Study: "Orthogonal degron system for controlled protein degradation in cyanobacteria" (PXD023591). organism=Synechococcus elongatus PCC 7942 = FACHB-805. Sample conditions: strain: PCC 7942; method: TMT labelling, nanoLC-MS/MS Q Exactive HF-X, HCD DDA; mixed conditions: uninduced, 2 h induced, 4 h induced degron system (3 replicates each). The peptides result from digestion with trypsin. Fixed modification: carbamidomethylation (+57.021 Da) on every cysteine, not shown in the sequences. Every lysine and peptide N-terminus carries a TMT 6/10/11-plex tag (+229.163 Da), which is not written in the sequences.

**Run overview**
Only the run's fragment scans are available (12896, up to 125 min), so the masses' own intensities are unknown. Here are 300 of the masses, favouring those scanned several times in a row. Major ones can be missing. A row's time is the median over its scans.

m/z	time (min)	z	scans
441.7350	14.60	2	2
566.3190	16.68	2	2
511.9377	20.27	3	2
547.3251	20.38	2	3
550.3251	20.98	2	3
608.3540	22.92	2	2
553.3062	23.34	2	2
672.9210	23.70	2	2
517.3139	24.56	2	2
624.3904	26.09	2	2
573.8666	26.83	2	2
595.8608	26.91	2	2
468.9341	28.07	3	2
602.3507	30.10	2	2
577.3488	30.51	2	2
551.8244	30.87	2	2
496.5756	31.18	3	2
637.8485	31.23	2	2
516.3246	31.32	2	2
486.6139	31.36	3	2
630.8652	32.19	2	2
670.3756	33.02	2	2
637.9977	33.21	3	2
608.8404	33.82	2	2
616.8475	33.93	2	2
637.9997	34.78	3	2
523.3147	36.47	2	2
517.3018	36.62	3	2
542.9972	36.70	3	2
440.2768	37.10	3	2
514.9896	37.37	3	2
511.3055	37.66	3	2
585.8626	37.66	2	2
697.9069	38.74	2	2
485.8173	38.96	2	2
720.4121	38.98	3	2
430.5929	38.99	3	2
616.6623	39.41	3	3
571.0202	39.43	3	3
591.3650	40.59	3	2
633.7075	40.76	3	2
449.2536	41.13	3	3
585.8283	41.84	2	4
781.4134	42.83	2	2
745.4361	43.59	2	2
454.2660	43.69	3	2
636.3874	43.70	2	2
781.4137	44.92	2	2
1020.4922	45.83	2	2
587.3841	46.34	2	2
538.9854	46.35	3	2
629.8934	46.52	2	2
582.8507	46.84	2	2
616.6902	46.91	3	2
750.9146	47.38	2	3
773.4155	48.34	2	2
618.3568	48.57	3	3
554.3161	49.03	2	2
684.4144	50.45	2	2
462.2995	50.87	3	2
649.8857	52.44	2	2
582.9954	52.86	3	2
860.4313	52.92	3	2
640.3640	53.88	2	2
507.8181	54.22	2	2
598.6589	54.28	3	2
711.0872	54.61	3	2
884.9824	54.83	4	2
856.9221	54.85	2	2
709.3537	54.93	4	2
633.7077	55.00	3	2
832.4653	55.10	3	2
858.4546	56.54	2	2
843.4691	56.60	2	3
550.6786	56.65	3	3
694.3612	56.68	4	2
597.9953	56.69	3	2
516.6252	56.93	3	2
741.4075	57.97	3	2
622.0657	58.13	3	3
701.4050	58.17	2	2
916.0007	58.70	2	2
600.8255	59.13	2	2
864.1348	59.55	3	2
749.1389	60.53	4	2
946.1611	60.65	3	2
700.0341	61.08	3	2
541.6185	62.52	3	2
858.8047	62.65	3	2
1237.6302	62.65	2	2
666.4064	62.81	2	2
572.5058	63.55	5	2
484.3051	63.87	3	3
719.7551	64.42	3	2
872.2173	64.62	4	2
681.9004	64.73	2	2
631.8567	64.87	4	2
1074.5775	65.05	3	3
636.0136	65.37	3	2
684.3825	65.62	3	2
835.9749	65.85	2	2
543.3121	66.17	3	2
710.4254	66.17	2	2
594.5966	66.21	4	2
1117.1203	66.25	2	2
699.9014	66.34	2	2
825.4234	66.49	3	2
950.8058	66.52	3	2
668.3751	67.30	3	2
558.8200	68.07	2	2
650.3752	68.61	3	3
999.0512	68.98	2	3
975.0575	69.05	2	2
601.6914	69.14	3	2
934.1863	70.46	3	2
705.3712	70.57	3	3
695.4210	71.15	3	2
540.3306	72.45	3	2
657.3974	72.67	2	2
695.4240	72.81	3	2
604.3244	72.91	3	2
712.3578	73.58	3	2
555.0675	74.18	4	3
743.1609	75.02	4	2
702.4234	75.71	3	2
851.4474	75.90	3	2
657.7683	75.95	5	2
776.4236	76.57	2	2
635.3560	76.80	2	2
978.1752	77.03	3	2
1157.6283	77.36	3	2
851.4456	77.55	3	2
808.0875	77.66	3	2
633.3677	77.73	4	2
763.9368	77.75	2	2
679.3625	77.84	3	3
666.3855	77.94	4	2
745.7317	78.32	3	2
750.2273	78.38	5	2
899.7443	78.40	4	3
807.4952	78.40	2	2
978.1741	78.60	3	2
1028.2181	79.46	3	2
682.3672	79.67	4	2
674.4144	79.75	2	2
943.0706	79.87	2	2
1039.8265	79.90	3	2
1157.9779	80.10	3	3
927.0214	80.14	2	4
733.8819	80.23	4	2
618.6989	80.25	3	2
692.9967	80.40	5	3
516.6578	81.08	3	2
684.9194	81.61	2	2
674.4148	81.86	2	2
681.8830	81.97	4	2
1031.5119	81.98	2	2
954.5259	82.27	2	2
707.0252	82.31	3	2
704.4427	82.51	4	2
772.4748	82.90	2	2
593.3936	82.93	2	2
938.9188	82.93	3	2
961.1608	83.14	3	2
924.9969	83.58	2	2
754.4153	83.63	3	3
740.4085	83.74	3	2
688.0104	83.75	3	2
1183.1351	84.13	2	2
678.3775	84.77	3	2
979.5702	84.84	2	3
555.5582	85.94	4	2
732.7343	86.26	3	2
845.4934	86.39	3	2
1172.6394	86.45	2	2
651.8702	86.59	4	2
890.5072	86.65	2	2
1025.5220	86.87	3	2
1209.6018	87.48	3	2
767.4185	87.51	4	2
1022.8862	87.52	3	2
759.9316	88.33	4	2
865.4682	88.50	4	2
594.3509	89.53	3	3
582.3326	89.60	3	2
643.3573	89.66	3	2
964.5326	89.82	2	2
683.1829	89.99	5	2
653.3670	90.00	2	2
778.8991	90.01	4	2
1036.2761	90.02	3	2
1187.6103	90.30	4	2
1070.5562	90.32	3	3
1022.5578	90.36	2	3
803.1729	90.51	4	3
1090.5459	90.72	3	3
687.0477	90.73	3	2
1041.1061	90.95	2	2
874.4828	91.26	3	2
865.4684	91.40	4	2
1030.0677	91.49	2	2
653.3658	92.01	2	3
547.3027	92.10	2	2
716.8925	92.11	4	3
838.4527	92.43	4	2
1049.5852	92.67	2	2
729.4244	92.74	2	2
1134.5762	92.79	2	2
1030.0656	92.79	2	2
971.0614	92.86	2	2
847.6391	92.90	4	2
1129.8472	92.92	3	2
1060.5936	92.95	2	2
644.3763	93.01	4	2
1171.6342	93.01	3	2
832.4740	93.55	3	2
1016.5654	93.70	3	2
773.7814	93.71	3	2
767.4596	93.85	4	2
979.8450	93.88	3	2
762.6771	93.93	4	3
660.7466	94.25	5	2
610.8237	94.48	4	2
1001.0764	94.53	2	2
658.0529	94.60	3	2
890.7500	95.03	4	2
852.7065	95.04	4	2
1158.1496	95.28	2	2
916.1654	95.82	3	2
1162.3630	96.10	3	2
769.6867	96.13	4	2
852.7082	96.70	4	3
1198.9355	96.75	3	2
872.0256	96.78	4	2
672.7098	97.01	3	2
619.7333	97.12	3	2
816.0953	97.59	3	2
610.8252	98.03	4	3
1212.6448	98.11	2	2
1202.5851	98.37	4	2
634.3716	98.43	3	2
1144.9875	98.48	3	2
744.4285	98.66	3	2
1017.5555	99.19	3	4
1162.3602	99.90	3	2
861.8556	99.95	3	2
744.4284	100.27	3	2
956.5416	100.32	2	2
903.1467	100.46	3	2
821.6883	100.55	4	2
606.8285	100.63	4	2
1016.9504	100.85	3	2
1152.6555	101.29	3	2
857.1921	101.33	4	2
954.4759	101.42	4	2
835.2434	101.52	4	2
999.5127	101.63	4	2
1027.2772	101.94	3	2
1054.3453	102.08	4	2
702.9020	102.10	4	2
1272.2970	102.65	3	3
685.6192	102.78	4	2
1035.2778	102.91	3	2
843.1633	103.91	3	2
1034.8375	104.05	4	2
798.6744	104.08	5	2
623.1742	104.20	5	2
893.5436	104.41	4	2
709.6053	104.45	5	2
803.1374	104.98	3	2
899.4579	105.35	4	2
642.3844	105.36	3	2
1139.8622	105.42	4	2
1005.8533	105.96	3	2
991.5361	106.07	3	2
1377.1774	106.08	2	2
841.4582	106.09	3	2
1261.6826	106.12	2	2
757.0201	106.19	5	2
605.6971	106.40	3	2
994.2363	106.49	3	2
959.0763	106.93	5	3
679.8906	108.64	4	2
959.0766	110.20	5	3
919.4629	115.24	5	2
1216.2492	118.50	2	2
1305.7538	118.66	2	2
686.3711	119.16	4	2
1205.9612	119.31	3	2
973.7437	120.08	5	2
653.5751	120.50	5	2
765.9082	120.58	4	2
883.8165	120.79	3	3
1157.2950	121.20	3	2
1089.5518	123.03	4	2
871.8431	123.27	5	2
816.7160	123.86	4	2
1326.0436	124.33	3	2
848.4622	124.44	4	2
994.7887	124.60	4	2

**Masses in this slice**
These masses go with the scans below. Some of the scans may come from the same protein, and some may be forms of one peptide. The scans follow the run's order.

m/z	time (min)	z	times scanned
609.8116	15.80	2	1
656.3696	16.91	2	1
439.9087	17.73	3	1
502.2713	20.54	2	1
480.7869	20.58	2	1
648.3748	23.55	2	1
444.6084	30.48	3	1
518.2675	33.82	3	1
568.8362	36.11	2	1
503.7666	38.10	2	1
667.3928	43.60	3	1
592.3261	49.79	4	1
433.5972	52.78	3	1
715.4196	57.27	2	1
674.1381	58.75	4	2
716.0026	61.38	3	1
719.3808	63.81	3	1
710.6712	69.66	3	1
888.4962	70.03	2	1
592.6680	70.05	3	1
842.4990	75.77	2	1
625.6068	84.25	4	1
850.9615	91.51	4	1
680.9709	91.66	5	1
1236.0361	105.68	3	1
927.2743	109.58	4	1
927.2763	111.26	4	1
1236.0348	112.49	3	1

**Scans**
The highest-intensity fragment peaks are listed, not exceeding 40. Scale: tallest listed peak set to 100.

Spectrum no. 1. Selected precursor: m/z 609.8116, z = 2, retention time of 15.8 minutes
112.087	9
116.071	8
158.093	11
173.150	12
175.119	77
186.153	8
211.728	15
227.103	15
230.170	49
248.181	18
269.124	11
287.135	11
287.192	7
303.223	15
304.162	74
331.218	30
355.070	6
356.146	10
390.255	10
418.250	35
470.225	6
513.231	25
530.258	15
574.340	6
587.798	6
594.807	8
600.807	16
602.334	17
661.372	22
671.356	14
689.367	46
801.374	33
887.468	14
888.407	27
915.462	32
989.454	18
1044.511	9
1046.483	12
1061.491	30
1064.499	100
Best candidate: TSPSSPEER
Reliability: almost certain, 99%
Protein: Sulfate adenylyltransferase (sat, Q31RJ2)
Identified fragments:
112.09 → Imm-R-NH3
158.09 → y1-NH3
175.12 → y1
227.10 → PE internal
230.17 → whole tag
287.14 → y2-NH3
303.22 → a1
304.16 → y2
331.22 → b1
356.15 → PEE internal
390.26 → a2
418.25 → b2
513.23 → y4-NH3
530.26 → y4
574.34 → a4
600.81 → prec-H2O++
602.33 → b4
661.37 → a5
671.36 → b5-H2O
689.37 → b5
801.37 → y7
887.47 → a7
888.41 → y8
915.46 → b7
1044.51 → b8

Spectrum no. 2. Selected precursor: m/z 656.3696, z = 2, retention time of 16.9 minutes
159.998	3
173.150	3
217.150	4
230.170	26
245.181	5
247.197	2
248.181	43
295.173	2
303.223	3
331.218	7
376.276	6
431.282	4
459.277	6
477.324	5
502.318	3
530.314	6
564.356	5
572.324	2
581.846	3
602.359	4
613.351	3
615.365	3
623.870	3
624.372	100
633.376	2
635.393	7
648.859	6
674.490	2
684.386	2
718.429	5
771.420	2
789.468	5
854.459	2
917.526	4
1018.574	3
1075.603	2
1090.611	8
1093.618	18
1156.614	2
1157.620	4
Best candidate: TQAM[Oxidation]ASTK
Reliability: almost certain, 99%
Protein: Sulfate adenylyltransferase (sat, Q31RJ2)
Identified fragments:
230.17 → whole tag
303.22 → a1
331.22 → b1
376.28 → y1
431.28 → a2
459.28 → b2
477.32 → y2
502.32 → a3
530.31 → b3
564.36 → y3
613.35 → b4-CH4SO
624.37 → prec-CH4SO++
635.39 → y4
684.39 → b5-CH4SO
718.43 → y5-CH4SO
771.42 → b6-CH4SO
789.47 → y6-CH4SO
917.53 → y7-CH4SO

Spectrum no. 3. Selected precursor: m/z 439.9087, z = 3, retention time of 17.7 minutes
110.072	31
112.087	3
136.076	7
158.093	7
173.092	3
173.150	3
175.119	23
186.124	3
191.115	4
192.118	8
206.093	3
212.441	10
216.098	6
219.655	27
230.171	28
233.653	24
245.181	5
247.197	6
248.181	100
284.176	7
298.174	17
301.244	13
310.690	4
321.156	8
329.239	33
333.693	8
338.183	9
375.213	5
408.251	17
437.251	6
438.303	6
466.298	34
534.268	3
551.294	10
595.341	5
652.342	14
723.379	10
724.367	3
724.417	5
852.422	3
Best candidate: VHEATNVYR
Reliability: almost certain, 99%
Protein: Sulfate adenylyltransferase (sat, Q31RJ2)
Identified fragments:
110.07 → Imm-H
112.09 → Imm-R-NH3
136.08 → Imm-Y
158.09 → y1-NH3
173.09 → AT internal
175.12 → y1
216.10 → TN internal
230.17 → whole tag
233.65 → b2++
298.17 → b3++
301.24 → a1
321.16 → y2-NH3
329.24 → b1
333.69 → b4++
338.18 → y2
375.21 → b5-H2O++
437.25 → y3
438.30 → a2
466.30 → b2
534.27 → y4-NH3
551.29 → y4
595.34 → b3
652.34 → y5
723.38 → y6
852.42 → y7

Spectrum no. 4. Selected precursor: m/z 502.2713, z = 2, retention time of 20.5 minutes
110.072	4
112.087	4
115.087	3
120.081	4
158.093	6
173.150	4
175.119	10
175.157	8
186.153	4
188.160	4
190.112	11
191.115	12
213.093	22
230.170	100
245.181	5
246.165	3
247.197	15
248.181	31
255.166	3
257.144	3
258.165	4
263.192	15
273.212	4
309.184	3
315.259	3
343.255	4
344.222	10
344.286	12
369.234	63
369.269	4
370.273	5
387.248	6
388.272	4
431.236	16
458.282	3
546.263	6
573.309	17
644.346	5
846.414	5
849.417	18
Best candidate: LDDAQGR
Reliability: almost certain, 99%
Protein: Sulfate adenylyltransferase (sat, Q31RJ2)
Identified fragments:
112.09 → Imm-R-NH3
158.09 → y1-NH3
175.12 → y1
230.17 → whole tag
315.26 → a1
343.26 → b1
431.24 → y4
458.28 → b2
546.26 → y5
573.31 → b3
644.35 → b4

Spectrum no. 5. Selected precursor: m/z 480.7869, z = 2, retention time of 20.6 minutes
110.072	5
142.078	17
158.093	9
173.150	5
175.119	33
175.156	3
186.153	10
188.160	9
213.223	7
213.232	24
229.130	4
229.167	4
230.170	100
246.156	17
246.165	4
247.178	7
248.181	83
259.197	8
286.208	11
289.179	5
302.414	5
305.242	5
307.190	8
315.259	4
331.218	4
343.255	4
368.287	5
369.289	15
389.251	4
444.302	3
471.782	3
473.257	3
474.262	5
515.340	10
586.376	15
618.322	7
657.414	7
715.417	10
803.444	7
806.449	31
Best candidate: TLAAEAR
Reliability: highly likely, 85%
Identified fragments:
158.09 → y1-NH3
175.12 → y1
229.13 → y2-NH3
230.17 → whole tag
246.16 → y2
331.22 → b1
444.30 → b2
471.78 → prec-H2O++
515.34 → b3
586.38 → b4
715.42 → b5

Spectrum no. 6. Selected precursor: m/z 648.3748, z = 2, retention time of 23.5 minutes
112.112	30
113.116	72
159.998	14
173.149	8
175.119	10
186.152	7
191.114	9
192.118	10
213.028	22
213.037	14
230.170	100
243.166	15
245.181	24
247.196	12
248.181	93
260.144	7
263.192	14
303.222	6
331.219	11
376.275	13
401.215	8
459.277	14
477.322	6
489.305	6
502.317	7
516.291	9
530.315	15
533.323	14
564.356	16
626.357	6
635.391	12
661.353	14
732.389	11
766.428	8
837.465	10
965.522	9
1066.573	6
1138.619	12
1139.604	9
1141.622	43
Compared with scan 2, the neutral mass is about 15.99 Da lighter. Recurring here: scan 2's b1, b2, b3, y1, y2, y3 and y4.
Best candidate: TQAMASTK
Reliability: almost certain, 99%
Protein: Sulfate adenylyltransferase (sat, Q31RJ2)
Identified fragments:
230.17 → whole tag
303.22 → a1
331.22 → b1
376.28 → y1
459.28 → b2
477.32 → y2
502.32 → a3
530.32 → b3
564.36 → y3
635.39 → y4
661.35 → b4
732.39 → b5
766.43 → y5
837.47 → y6
965.52 → y7

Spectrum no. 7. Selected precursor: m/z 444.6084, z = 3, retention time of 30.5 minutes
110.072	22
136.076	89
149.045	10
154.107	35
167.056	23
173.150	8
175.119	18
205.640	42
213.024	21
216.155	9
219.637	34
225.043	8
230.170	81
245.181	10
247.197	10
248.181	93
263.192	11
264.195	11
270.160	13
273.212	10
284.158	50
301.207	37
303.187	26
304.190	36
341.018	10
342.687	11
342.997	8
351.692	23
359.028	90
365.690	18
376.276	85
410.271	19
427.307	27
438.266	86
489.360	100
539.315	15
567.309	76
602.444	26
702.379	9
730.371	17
Best candidate: AHEYIIK
Reliability: almost certain, 99%
Protein: Sulfate adenylyltransferase (sat, Q31RJ2)
Identified fragments:
110.07 → Imm-H
136.08 → Imm-Y
219.64 → b2++
230.17 → whole tag
245.18 → y2++
273.21 → a1
284.16 → b3++
301.21 → b1
365.69 → b4++
376.28 → y1
410.27 → a2
438.27 → b2
489.36 → y2
539.32 → a3
567.31 → b3
602.44 → y3
702.38 → a4
730.37 → b4

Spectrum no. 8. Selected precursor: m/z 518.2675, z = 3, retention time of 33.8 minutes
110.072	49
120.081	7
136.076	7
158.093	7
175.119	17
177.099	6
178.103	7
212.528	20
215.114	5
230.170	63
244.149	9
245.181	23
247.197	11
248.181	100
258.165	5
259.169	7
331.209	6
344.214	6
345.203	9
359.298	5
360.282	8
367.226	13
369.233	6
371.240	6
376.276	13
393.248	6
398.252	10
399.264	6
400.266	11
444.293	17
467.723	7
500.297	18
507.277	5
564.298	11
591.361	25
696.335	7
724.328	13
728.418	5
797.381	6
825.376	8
Best candidate: NYGCTHFIVGR
Reliability: almost certain, 99%
Protein: Sulfate adenylyltransferase (sat, Q31RJ2)
Identified fragments:
110.07 → Imm-H
120.08 → Imm-F
136.08 → Imm-Y
158.09 → y1-NH3
175.12 → y1
215.11 → y2-NH3
230.17 → whole tag
331.21 → y3
344.21 → b1
444.29 → y4
507.28 → b2
564.30 → b3
591.36 → y5
696.34 → a4
724.33 → b4
728.42 → y6
797.38 → a5
825.38 → b5

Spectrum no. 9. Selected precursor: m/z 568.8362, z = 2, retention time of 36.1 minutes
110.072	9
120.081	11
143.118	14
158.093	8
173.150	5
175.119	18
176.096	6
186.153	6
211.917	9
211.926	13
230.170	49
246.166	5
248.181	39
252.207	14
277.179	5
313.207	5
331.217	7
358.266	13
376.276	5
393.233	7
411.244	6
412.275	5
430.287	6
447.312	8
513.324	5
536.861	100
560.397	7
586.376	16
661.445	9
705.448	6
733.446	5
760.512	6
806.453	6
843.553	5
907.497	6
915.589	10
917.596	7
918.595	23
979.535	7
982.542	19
Best candidate: TVVGFQTR
Reliability: almost certain, 99%
Protein: Sulfate adenylyltransferase (sat, Q31RJ2)
Identified fragments:
120.08 → Imm-F
158.09 → y1-NH3
175.12 → y1
230.17 → whole tag
331.22 → b1
412.28 → b2-H2O
430.29 → b2
586.38 → b4
705.45 → a5
733.45 → b5
806.45 → y7

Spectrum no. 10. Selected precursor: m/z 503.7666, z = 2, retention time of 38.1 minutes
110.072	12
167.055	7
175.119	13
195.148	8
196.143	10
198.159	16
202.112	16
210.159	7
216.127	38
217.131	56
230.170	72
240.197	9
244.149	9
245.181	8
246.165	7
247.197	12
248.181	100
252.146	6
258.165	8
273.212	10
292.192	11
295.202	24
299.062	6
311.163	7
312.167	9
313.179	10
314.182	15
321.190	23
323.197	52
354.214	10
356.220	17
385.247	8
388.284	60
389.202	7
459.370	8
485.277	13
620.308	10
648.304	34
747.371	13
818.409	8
Best candidate: SDSEVAAV
Reliability: highly likely, 90%
Protein: Sulfate adenylyltransferase (sat, Q31RJ2)
Identified fragments:
230.17 → whole tag
620.31 → a4
648.30 → b4
747.37 → b5
818.41 → b6

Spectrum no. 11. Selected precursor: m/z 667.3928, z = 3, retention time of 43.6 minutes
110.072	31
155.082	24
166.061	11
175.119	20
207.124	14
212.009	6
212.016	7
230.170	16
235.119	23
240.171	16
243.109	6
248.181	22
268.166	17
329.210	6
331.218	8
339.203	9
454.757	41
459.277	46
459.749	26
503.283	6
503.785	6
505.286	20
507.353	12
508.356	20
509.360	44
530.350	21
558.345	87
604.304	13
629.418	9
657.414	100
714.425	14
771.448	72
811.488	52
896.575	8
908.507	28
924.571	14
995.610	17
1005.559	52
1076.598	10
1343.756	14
Best candidate: TQVVPGIAPHGGQLIQR
Reliability: almost certain, 99%
Protein: Sulfate adenylyltransferase (sat, Q31RJ2)
Identified fragments:
110.07 → Imm-H
155.08 → PG internal
175.12 → y1
207.12 → PH-CO internal
230.17 → whole tag
235.12 → PH internal
243.11 → GGQ internal
268.17 → PGI internal
331.22 → b1
339.20 → PGIA internal
454.76 → y8++
459.28 → b2
503.28 → y9++
503.79 → y9++ M+1
530.35 → a3
558.35 → b3
629.42 → a4
657.41 → b4
714.43 → y6
771.45 → y7
811.49 → b6
896.58 → a7
908.51 → y8
924.57 → b7
995.61 → b8
1005.56 → y9
1076.60 → y10
1343.76 → b12

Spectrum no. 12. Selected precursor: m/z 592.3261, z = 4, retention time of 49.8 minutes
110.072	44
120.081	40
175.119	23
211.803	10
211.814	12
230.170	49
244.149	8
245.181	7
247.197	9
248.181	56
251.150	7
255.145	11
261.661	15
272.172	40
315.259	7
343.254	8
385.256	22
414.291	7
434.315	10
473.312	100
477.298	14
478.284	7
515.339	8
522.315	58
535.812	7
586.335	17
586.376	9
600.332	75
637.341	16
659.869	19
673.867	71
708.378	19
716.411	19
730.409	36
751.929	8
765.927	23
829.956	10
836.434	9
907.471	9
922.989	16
Best candidate: IATAAERQEFLAQADHLPR
Reliability: almost certain, 99%
Protein: Sulfate adenylyltransferase (sat, Q31RJ2)
Identified fragments:
110.07 → Imm-H
120.08 → Imm-F
175.12 → y1
230.17 → whole tag
251.15 → HL internal
255.15 → y2-NH3
261.66 → y4++
272.17 → y2
315.26 → a1
343.25 → b1
385.26 → y3
414.29 → b2
515.34 → b3
522.32 → y4
535.81 → b8++
586.38 → b4
600.33 → b9++
637.34 → y5
673.87 → b10++
708.38 → y6
730.41 → b11++
765.93 → b12++
829.96 → b13++
836.43 → y7
907.47 → y8
922.99 → b15++

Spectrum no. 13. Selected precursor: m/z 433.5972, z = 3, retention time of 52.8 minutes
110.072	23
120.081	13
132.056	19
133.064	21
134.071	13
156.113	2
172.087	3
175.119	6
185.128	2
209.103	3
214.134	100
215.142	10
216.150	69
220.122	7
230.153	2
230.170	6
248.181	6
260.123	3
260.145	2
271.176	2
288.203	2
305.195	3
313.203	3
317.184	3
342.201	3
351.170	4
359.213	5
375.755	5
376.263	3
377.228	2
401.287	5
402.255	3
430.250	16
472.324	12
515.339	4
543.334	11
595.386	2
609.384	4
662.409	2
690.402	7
Best candidate: EAIFHALIR
Reliability: almost certain, 99%
Protein: Sulfate adenylyltransferase (sat, Q31RJ2)
Identified fragments:
110.07 → Imm-H
120.08 → Imm-F
175.12 → y1
230.17 → whole tag
271.18 → y2-NH3
288.20 → y2
305.20 → y5++
359.21 → b1
401.29 → y3
402.26 → a2
430.25 → b2
472.32 → y4
515.34 → a3
543.33 → b3
609.38 → y5
662.41 → a4
690.40 → b4

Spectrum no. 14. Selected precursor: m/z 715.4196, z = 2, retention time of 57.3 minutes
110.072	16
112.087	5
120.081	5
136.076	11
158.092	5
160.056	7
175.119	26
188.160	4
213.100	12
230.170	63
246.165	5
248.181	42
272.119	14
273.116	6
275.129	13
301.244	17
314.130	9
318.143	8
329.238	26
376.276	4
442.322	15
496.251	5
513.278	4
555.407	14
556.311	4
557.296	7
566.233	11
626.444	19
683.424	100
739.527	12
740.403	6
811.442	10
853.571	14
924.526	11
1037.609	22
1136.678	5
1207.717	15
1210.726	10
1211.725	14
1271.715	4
Best candidate: VILAINPSAM[Oxidation]R
Reliability: almost certain, 99%
Protein: Sulfate adenylyltransferase (sat, Q31RJ2)
Identified fragments:
112.09 → Imm-R-NH3
158.09 → y1-NH3
175.12 → y1
230.17 → whole tag
301.24 → a1
329.24 → b1
442.32 → b2
513.28 → y5-CH4SO
555.41 → b3
626.44 → b4
683.42 → prec-CH4SO++
739.53 → b5
740.40 → y7-CH4SO
811.44 → y8-CH4SO
853.57 → b6
924.53 → y9-CH4SO
1037.61 → y10-CH4SO

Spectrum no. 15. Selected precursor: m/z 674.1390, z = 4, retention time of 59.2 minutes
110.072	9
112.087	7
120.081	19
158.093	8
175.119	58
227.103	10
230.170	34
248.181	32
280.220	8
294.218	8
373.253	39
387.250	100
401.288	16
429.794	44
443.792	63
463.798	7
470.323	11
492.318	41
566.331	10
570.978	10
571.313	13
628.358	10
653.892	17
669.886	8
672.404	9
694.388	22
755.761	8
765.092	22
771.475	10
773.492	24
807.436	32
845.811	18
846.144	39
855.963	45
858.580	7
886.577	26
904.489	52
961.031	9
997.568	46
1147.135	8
Best candidate: KGELPPPEFSRPEVAAELIR
Reliability: almost certain, 99%
Protein: Sulfate adenylyltransferase (sat, Q31RJ2)
Identified fragments:
112.09 → Imm-R-NH3
120.08 → Imm-F
158.09 → y1-NH3
175.12 → y1
227.10 → PE internal
230.17 → whole tag
294.22 → b1++
387.25 → b3++
401.29 → y3
443.79 → b4++
492.32 → b5++
566.33 → b11+++
570.98 → y15+++
571.31 → y15+++ M+1
653.89 → b8++
669.89 → prec-NH3++++
672.40 → y6
694.39 → y12++
765.09 → b17+++
771.48 → y7
773.49 → b3
807.44 → y14++
855.96 → y15++
858.58 → a4
886.58 → b4
904.49 → y16++
961.03 → y17++
997.57 → y9
1147.14 → b17++

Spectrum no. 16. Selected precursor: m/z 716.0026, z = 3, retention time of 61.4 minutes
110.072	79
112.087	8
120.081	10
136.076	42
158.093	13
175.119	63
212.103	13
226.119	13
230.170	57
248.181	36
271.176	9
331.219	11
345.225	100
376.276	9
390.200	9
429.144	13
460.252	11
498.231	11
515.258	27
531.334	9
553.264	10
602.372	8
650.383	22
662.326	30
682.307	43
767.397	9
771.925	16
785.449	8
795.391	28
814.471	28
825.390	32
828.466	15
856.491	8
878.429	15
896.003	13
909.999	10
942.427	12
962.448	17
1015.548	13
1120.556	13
Best candidate: CYEIM[Oxidation]LEHYFPQDR
Reliability: almost certain, 99%
Protein: Sulfate adenylyltransferase (sat, Q31RJ2)
Identified fragments:
110.07 → Imm-H
112.09 → Imm-R-NH3
120.08 → Imm-F
136.08 → Imm-Y
158.09 → y1-NH3
175.12 → y1
226.12 → PQ internal
230.17 → whole tag
390.20 → b1
498.23 → y4-NH3
515.26 → y4
553.26 → b2
662.33 → y5
682.31 → b3
767.40 → a4
795.39 → b4
825.39 → y6
878.43 → b5-CH4SO
942.43 → b5
962.45 → y7
1120.56 → b7-CH4SO

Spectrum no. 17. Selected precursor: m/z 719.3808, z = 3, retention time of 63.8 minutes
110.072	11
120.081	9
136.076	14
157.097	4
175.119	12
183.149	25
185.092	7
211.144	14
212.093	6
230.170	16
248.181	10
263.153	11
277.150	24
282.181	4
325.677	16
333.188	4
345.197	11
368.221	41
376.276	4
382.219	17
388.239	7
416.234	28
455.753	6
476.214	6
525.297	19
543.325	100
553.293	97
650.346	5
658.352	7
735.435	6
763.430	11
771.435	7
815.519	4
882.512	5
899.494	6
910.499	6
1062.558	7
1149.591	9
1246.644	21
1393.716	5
Best candidate: DAHPLFPSYQIDPIASR
Reliability: almost certain, 99%
Protein: Sulfate adenylyltransferase (sat, Q31RJ2)
Identified fragments:
110.07 → Imm-H
120.08 → Imm-F
136.08 → Imm-Y
157.10 → PS-CO internal
175.12 → y1
183.15 → PL-CO internal
185.09 → PS internal
211.14 → PL internal
230.17 → whole tag
277.15 → b3++
282.18 → PIA internal
325.68 → b4++
333.19 → y3
345.20 → b1
382.22 → b5++
388.24 → a2
416.23 → b2
455.75 → b6++
476.21 → PSYQ internal
525.30 → a3
543.33 → y5
553.29 → b3
650.35 → b4
658.35 → y6
735.44 → a5
763.43 → b5
771.44 → y7
899.49 → y8
910.50 → b6
1062.56 → y9
1149.59 → y10
1246.64 → y11
1393.72 → y12

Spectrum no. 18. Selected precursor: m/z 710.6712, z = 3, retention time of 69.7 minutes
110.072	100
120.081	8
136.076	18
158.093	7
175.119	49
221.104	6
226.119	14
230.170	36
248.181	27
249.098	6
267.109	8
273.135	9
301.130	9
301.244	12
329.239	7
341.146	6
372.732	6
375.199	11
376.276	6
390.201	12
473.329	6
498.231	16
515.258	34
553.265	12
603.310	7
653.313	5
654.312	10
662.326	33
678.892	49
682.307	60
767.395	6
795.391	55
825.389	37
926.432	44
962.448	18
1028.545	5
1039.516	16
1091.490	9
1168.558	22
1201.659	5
Compared with scan 16, the neutral mass is about 15.99 Da lighter. Shared peaks include scan 16's b2, b3, b4, y1, y4, y5, y6 and y7. Shifted by that mass: that scan's b5 to 926.43.
Best candidate: CYEIMLEHYFPQDR
Reliability: almost certain, 99%
Protein: Sulfate adenylyltransferase (sat, Q31RJ2)
Identified fragments:
110.07 → Imm-H
120.08 → Imm-F
136.08 → Imm-Y
158.09 → y1-NH3
175.12 → y1
226.12 → PQ internal
230.17 → whole tag
249.10 → EH-H2O internal
267.11 → EH internal
273.14 → HY-CO internal
301.13 → HY internal
341.15 → PQD internal
390.20 → b1
498.23 → y4-NH3
515.26 → y4
553.27 → b2
653.31 → b8++
654.31 → a3
662.33 → y5
682.31 → b3
767.40 → a4
795.39 → b4
825.39 → y6
926.43 → b5
962.45 → y7
1039.52 → b6
1091.49 → y8
1168.56 → b7

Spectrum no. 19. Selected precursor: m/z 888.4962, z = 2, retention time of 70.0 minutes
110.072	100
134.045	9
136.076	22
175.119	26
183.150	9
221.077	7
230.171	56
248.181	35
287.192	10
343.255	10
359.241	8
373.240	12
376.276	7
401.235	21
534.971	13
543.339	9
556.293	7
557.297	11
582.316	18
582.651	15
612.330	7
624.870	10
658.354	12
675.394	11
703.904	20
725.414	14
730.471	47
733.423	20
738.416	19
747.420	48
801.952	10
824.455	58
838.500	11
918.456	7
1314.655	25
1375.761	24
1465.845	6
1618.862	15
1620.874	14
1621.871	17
Best candidate: GNPGGLLYSSIEIAR
Reliability: almost certain, 99%
Protein: C-terminal processing peptidase-2. Serine peptidase. MEROPS family S41A (Synpcc7942_0516, Q31QX1)
Identified fragments:
136.08 → Imm-Y
175.12 → y1
230.17 → whole tag
287.19 → b1
359.24 → y3
373.24 → a2
401.24 → b2
612.33 → b5
725.41 → b6
838.50 → b7
1375.76 → y13

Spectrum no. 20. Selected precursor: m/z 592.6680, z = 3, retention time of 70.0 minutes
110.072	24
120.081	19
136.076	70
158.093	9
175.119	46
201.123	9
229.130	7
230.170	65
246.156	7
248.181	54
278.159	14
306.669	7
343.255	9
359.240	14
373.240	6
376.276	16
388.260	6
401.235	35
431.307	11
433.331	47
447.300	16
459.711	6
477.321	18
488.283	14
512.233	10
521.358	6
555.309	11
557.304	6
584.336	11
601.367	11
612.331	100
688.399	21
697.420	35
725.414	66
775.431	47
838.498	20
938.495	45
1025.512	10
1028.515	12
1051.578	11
The same neutral mass as scan 19, at another charge and at about the same time. Shared peaks include that scan's b2, b5, b6, b7, y1 and y3.
Best candidate: GNPGGLLYSSIEIAR
Reliability: almost certain, 99%
Protein: C-terminal processing peptidase-2. Serine peptidase. MEROPS family S41A (Synpcc7942_0516, Q31QX1)
Identified fragments:
136.08 → Imm-Y
158.09 → y1-NH3
175.12 → y1
201.12 → SI internal
229.13 → y2-NH3
230.17 → whole tag
246.16 → y2
359.24 → y3
373.24 → a2
401.24 → b2
488.28 → y4
555.31 → b4
584.34 → y5-NH3
601.37 → y5
612.33 → b5
688.40 → y6
697.42 → a6
725.41 → b6
775.43 → y7
838.50 → b7
938.50 → y8
1051.58 → y9

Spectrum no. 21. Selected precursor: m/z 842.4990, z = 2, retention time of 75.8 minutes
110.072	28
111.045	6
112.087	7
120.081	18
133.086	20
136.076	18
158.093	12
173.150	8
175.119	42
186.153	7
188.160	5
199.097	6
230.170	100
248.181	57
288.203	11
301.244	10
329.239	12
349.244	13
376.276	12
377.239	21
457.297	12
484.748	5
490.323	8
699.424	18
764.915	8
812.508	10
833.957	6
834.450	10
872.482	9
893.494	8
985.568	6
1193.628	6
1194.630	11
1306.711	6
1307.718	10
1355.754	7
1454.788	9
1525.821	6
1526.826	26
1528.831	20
Best candidate: VQIEIPSVTAELR
Reliability: almost certain, 99%
Protein: C-terminal processing peptidase-2. Serine peptidase. MEROPS family S41A (Synpcc7942_0516, Q31QX1)
Identified fragments:
112.09 → Imm-R-NH3
158.09 → y1-NH3
175.12 → y1
230.17 → whole tag
288.20 → y2
301.24 → a1
329.24 → b1
457.30 → b2
699.42 → b4
812.51 → b5
872.48 → y8
985.57 → y9
1355.75 → y12

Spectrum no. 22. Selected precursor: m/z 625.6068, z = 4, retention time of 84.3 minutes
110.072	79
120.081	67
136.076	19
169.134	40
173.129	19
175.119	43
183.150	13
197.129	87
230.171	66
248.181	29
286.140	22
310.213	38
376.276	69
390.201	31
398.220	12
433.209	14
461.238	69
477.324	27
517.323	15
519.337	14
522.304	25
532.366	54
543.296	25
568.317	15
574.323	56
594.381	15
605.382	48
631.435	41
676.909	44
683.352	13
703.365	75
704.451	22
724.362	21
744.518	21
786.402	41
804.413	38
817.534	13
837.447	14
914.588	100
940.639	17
Best candidate: CALETVDGLFLHPLVGATK
Reliability: almost certain, 99%
Protein: Sulfate adenylyltransferase (sat, Q31RJ2)
Identified fragments:
110.07 → Imm-H
120.08 → Imm-F
230.17 → whole tag
286.14 → DGL internal
310.21 → PLV internal
376.28 → y1
390.20 → b1
398.22 → FLH internal
433.21 → DGLF internal
461.24 → b2
477.32 → y2
517.32 → y8-H2O++
574.32 → b3
605.38 → y4
703.37 → b4
704.45 → y5
786.40 → b5-H2O
804.41 → b5
817.53 → y6
914.59 → y7

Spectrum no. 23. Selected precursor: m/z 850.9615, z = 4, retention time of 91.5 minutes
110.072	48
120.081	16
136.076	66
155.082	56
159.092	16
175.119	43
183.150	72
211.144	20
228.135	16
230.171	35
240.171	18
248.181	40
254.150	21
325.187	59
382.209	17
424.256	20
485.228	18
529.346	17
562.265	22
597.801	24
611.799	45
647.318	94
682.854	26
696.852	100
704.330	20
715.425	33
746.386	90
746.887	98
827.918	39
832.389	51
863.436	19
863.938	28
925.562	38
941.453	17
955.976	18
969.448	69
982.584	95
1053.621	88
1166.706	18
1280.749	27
Best candidate: TDEEQHPGVAVVYAQGPINLAGPIWLLQR
Reliability: almost certain, 99%
Protein: Sulfate adenylyltransferase (sat, Q31RJ2)
Identified fragments:
110.07 → Imm-H
136.08 → Imm-Y
155.08 → PG internal
159.09 → Imm-W
175.12 → y1
183.15 → PI-CO internal
211.14 → PI internal
228.14 → IN internal
230.17 → whole tag
254.15 → PGV internal
325.19 → PIN internal
382.21 → GPIN internal
424.26 → PGVAV internal
485.23 → b6++
529.35 → y4
562.27 → b8++
611.80 → b9++
647.32 → b10++
696.85 → b11++
704.33 → b4
715.43 → y5
746.39 → b12++
746.89 → b12++ M+1
827.92 → b13++
832.39 → b5
863.44 → b14++
863.94 → b14++ M+1
925.56 → y7
941.45 → a6
955.98 → b16++
969.45 → b6
982.58 → y8
1053.62 → y9
1166.71 → y10
1280.75 → y11

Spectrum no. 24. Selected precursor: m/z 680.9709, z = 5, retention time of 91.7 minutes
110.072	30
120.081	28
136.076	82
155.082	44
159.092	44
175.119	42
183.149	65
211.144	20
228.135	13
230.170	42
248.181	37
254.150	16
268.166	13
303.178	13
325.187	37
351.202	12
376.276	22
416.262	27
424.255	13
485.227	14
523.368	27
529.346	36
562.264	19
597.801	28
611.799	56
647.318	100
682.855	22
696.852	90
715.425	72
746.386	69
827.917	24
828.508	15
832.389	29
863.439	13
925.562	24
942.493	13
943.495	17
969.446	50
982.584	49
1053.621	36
The same neutral mass as scan 23, at another charge and at about the same time. The peaks in common include scan 23's b13++, b14++, y1, y4, y5, y7, y8 and y9.
Best candidate: TDEEQHPGVAVVYAQGPINLAGPIWLLQR
Reliability: almost certain, 99%
Protein: Sulfate adenylyltransferase (sat, Q31RJ2)
Identified fragments:
110.07 → Imm-H
136.08 → Imm-Y
155.08 → PG internal
159.09 → Imm-W
175.12 → y1
183.15 → PI-CO internal
211.14 → PI internal
228.14 → IN internal
230.17 → whole tag
254.15 → PGV internal
268.17 → GPI internal
303.18 → y2
325.19 → PIN internal
416.26 → y3
424.26 → PGVAV internal
485.23 → b6++
529.35 → y4
562.26 → b8++
611.80 → b9++
647.32 → b10++
696.85 → b11++
715.43 → y5
746.39 → b12++
827.92 → b13++
828.51 → y6
832.39 → b5
863.44 → b14++
925.56 → y7
969.45 → b6
982.58 → y8
1053.62 → y9

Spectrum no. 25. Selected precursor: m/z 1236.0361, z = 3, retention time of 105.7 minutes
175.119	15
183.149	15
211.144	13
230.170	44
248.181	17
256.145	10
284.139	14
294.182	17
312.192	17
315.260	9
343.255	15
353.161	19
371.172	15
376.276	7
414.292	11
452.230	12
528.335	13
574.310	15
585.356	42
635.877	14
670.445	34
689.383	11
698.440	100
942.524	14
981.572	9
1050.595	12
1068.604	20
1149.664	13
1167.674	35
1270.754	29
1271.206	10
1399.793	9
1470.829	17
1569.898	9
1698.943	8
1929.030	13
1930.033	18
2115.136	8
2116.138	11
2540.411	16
Best candidate: LANGLPWSVPITLSVTEEVAEPLKEGGWVR
Reliability: highly likely, 90%
Protein: Sulfate adenylyltransferase (sat, Q31RJ2)
Identified fragments:
175.12 → y1
183.15 → LP-CO internal
211.14 → LP internal
230.17 → whole tag
256.15 → PW-CO internal
284.14 → PW internal
294.18 → PIT-H2O internal
312.19 → PIT internal
315.26 → a1
343.26 → b1
353.16 → PWS-H2O internal
371.17 → PWS internal
414.29 → b2
528.34 → b3
574.31 → y5
585.36 → b4
635.88 → y9++
670.45 → a5
698.44 → b5
981.57 → b7
1050.60 → b8-H2O
1068.60 → b8
1149.66 → b9-H2O
1167.67 → b9
1270.75 → y9
1399.79 → y10
1470.83 → y11
1569.90 → y12
1698.94 → y13
1929.03 → y15
1930.03 → y15 M+1
2115.14 → y17
2116.14 → y17 M+1

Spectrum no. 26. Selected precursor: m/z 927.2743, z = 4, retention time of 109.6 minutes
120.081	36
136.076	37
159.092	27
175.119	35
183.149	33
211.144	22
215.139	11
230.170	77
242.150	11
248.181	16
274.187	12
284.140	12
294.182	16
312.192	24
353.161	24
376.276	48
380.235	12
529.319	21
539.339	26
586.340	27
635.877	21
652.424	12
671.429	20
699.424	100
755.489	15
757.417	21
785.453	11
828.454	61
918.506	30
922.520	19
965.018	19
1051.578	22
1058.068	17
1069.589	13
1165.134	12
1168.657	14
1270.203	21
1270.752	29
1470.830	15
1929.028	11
The same neutral mass as scan 25, in a different charge state, but 4 min later. Recurring here: that scan's y1, y9, y9++, y11 and y15.
Best candidate: LANGLPWSVPITLSVTEEVAEPLKEGGWVR
Reliability: highly likely, 90%
Protein: Sulfate adenylyltransferase (sat, Q31RJ2)
Identified fragments:
159.09 → Imm-W
175.12 → y1
230.17 → whole tag
274.19 → y2
294.18 → PIT-H2O internal
312.19 → PIT internal
635.88 → y9++
785.45 → y12++
965.02 → y15++
1051.58 → b8-NH3
1058.07 → y17++
1165.13 → y19++
1270.20 → y21++
1270.75 → y9
1470.83 → y11
1929.03 → y15

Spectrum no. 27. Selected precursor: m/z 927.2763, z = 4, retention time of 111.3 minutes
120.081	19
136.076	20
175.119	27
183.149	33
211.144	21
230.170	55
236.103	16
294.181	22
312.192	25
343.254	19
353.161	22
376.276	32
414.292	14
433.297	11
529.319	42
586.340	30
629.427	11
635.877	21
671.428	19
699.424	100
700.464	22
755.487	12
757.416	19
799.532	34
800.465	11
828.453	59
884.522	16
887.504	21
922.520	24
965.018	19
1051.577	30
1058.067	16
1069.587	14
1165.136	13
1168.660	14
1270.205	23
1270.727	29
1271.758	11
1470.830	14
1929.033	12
The same precursor as scan 26, but 2 min later. Shared peaks include scan 26's y1, y9++, y11, y15, y15++, y17++, y19++ and y21++.
Best candidate: LANGLPWSVPITLSVTEEVAEPLKEGGWVR
Reliability: highly likely, 90%
Protein: Sulfate adenylyltransferase (sat, Q31RJ2)
Identified fragments:
175.12 → y1
230.17 → whole tag
294.18 → PIT-H2O internal
312.19 → PIT internal
343.25 → b1
414.29 → b2
635.88 → y9++
965.02 → y15++
1051.58 → b8-NH3
1058.07 → y17++
1165.14 → y19++
1270.21 → y21++
1470.83 → y11
1929.03 → y15

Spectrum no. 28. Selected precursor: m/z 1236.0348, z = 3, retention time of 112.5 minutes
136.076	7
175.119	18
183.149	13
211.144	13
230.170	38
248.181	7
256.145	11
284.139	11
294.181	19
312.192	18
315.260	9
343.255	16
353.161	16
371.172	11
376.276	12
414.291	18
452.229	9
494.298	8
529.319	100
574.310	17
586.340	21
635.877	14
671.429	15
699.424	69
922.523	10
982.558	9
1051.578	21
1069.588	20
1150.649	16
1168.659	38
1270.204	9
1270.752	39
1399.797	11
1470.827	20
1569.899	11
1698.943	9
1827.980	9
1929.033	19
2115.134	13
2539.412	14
Same precursor as scan 25, but 7 min later. The peaks in common include that scan's y9, y9++, y10, y11, y12, y13, y15 and y17.
Best candidate: LANGLPWSVPITLSVTEEVAEPLKEGGWVR
Reliability: highly likely, 90%
Protein: Sulfate adenylyltransferase (sat, Q31RJ2)
Identified fragments:
175.12 → y1
230.17 → whole tag
294.18 → PIT-H2O internal
312.19 → PIT internal
315.26 → a1
343.26 → b1
353.16 → PWS-H2O internal
371.17 → PWS internal
414.29 → b2
574.31 → y5
635.88 → y9++
1051.58 → b8-NH3
1150.65 → b9-NH3
1270.20 → y21++
1270.75 → y9
1399.80 → y10
1470.83 → y11
1569.90 → y12
1698.94 → y13
1827.98 → y14
1929.03 → y15
2115.13 → y17
2539.41 → y21

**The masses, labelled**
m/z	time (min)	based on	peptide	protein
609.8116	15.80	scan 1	TSPSSPEER	sat
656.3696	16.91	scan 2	TQAM[Oxidation]ASTK	sat
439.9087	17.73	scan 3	VHEATNVYR	sat
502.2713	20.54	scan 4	LDDAQGR	sat
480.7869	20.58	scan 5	TLAAEAR	-
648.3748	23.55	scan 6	TQAMASTK	sat
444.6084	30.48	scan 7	AHEYIIK	sat
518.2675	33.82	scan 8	NYGCTHFIVGR	sat
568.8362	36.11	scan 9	TVVGFQTR	sat
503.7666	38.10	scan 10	SDSEVAAV	sat
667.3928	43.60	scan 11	TQVVPGIAPHGGQLIQR	sat
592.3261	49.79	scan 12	IATAAERQEFLAQADHLPR	sat
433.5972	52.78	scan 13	EAIFHALIR	sat
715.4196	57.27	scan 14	VILAINPSAM[Oxidation]R	sat
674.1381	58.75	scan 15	KGELPPPEFSRPEVAAELIR	sat
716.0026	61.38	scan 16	CYEIM[Oxidation]LEHYFPQDR	sat
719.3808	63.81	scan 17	DAHPLFPSYQIDPIASR	sat
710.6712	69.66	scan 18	CYEIMLEHYFPQDR	sat
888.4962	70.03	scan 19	GNPGGLLYSSIEIAR	C-terminal processing peptidase-2. Serine peptidase. MEROPS family S41A (Q31QX1)
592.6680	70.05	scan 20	GNPGGLLYSSIEIAR	C-terminal processing peptidase-2. Serine peptidase. MEROPS family S41A (Q31QX1)
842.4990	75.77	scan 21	VQIEIPSVTAELR	C-terminal processing peptidase-2. Serine peptidase. MEROPS family S41A (Q31QX1)
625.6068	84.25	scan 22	CALETVDGLFLHPLVGATK	sat
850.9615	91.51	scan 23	TDEEQHPGVAVVYAQGPINLAGPIWLLQR	sat
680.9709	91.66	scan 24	TDEEQHPGVAVVYAQGPINLAGPIWLLQR	sat
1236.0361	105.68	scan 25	LANGLPWSVPITLSVTEEVAEPLKEGGWVR	sat
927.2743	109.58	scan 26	LANGLPWSVPITLSVTEEVAEPLKEGGWVR	sat
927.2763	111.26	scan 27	LANGLPWSVPITLSVTEEVAEPLKEGGWVR	sat
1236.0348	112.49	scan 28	LANGLPWSVPITLSVTEEVAEPLKEGGWVR	sat

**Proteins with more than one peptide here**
- Scans 1, 2, 3, 4, 6, 7, 8, 9, 10, 11, 12, 13, 14, 15, 16, 17, 18, 22, 23, 24, 25, 26, 27 and 28: 18 peptides of Sulfate adenylyltransferase (sat, Q31RJ2). These scans cover residues 2-37, 77-113, 129-183, 193-200, 206-231, 243-267, 273-281, 283-293, 335-351, 365-384 and 388-395 of its 395 residues.
- Scans 19, 20 and 21: 2 peptides of C-terminal processing peptidase-2. Serine peptidase. MEROPS family S41A (Synpcc7942_0516, Q31QX1). These scans cover residues 203-215 and 259-273 of its 440 residues.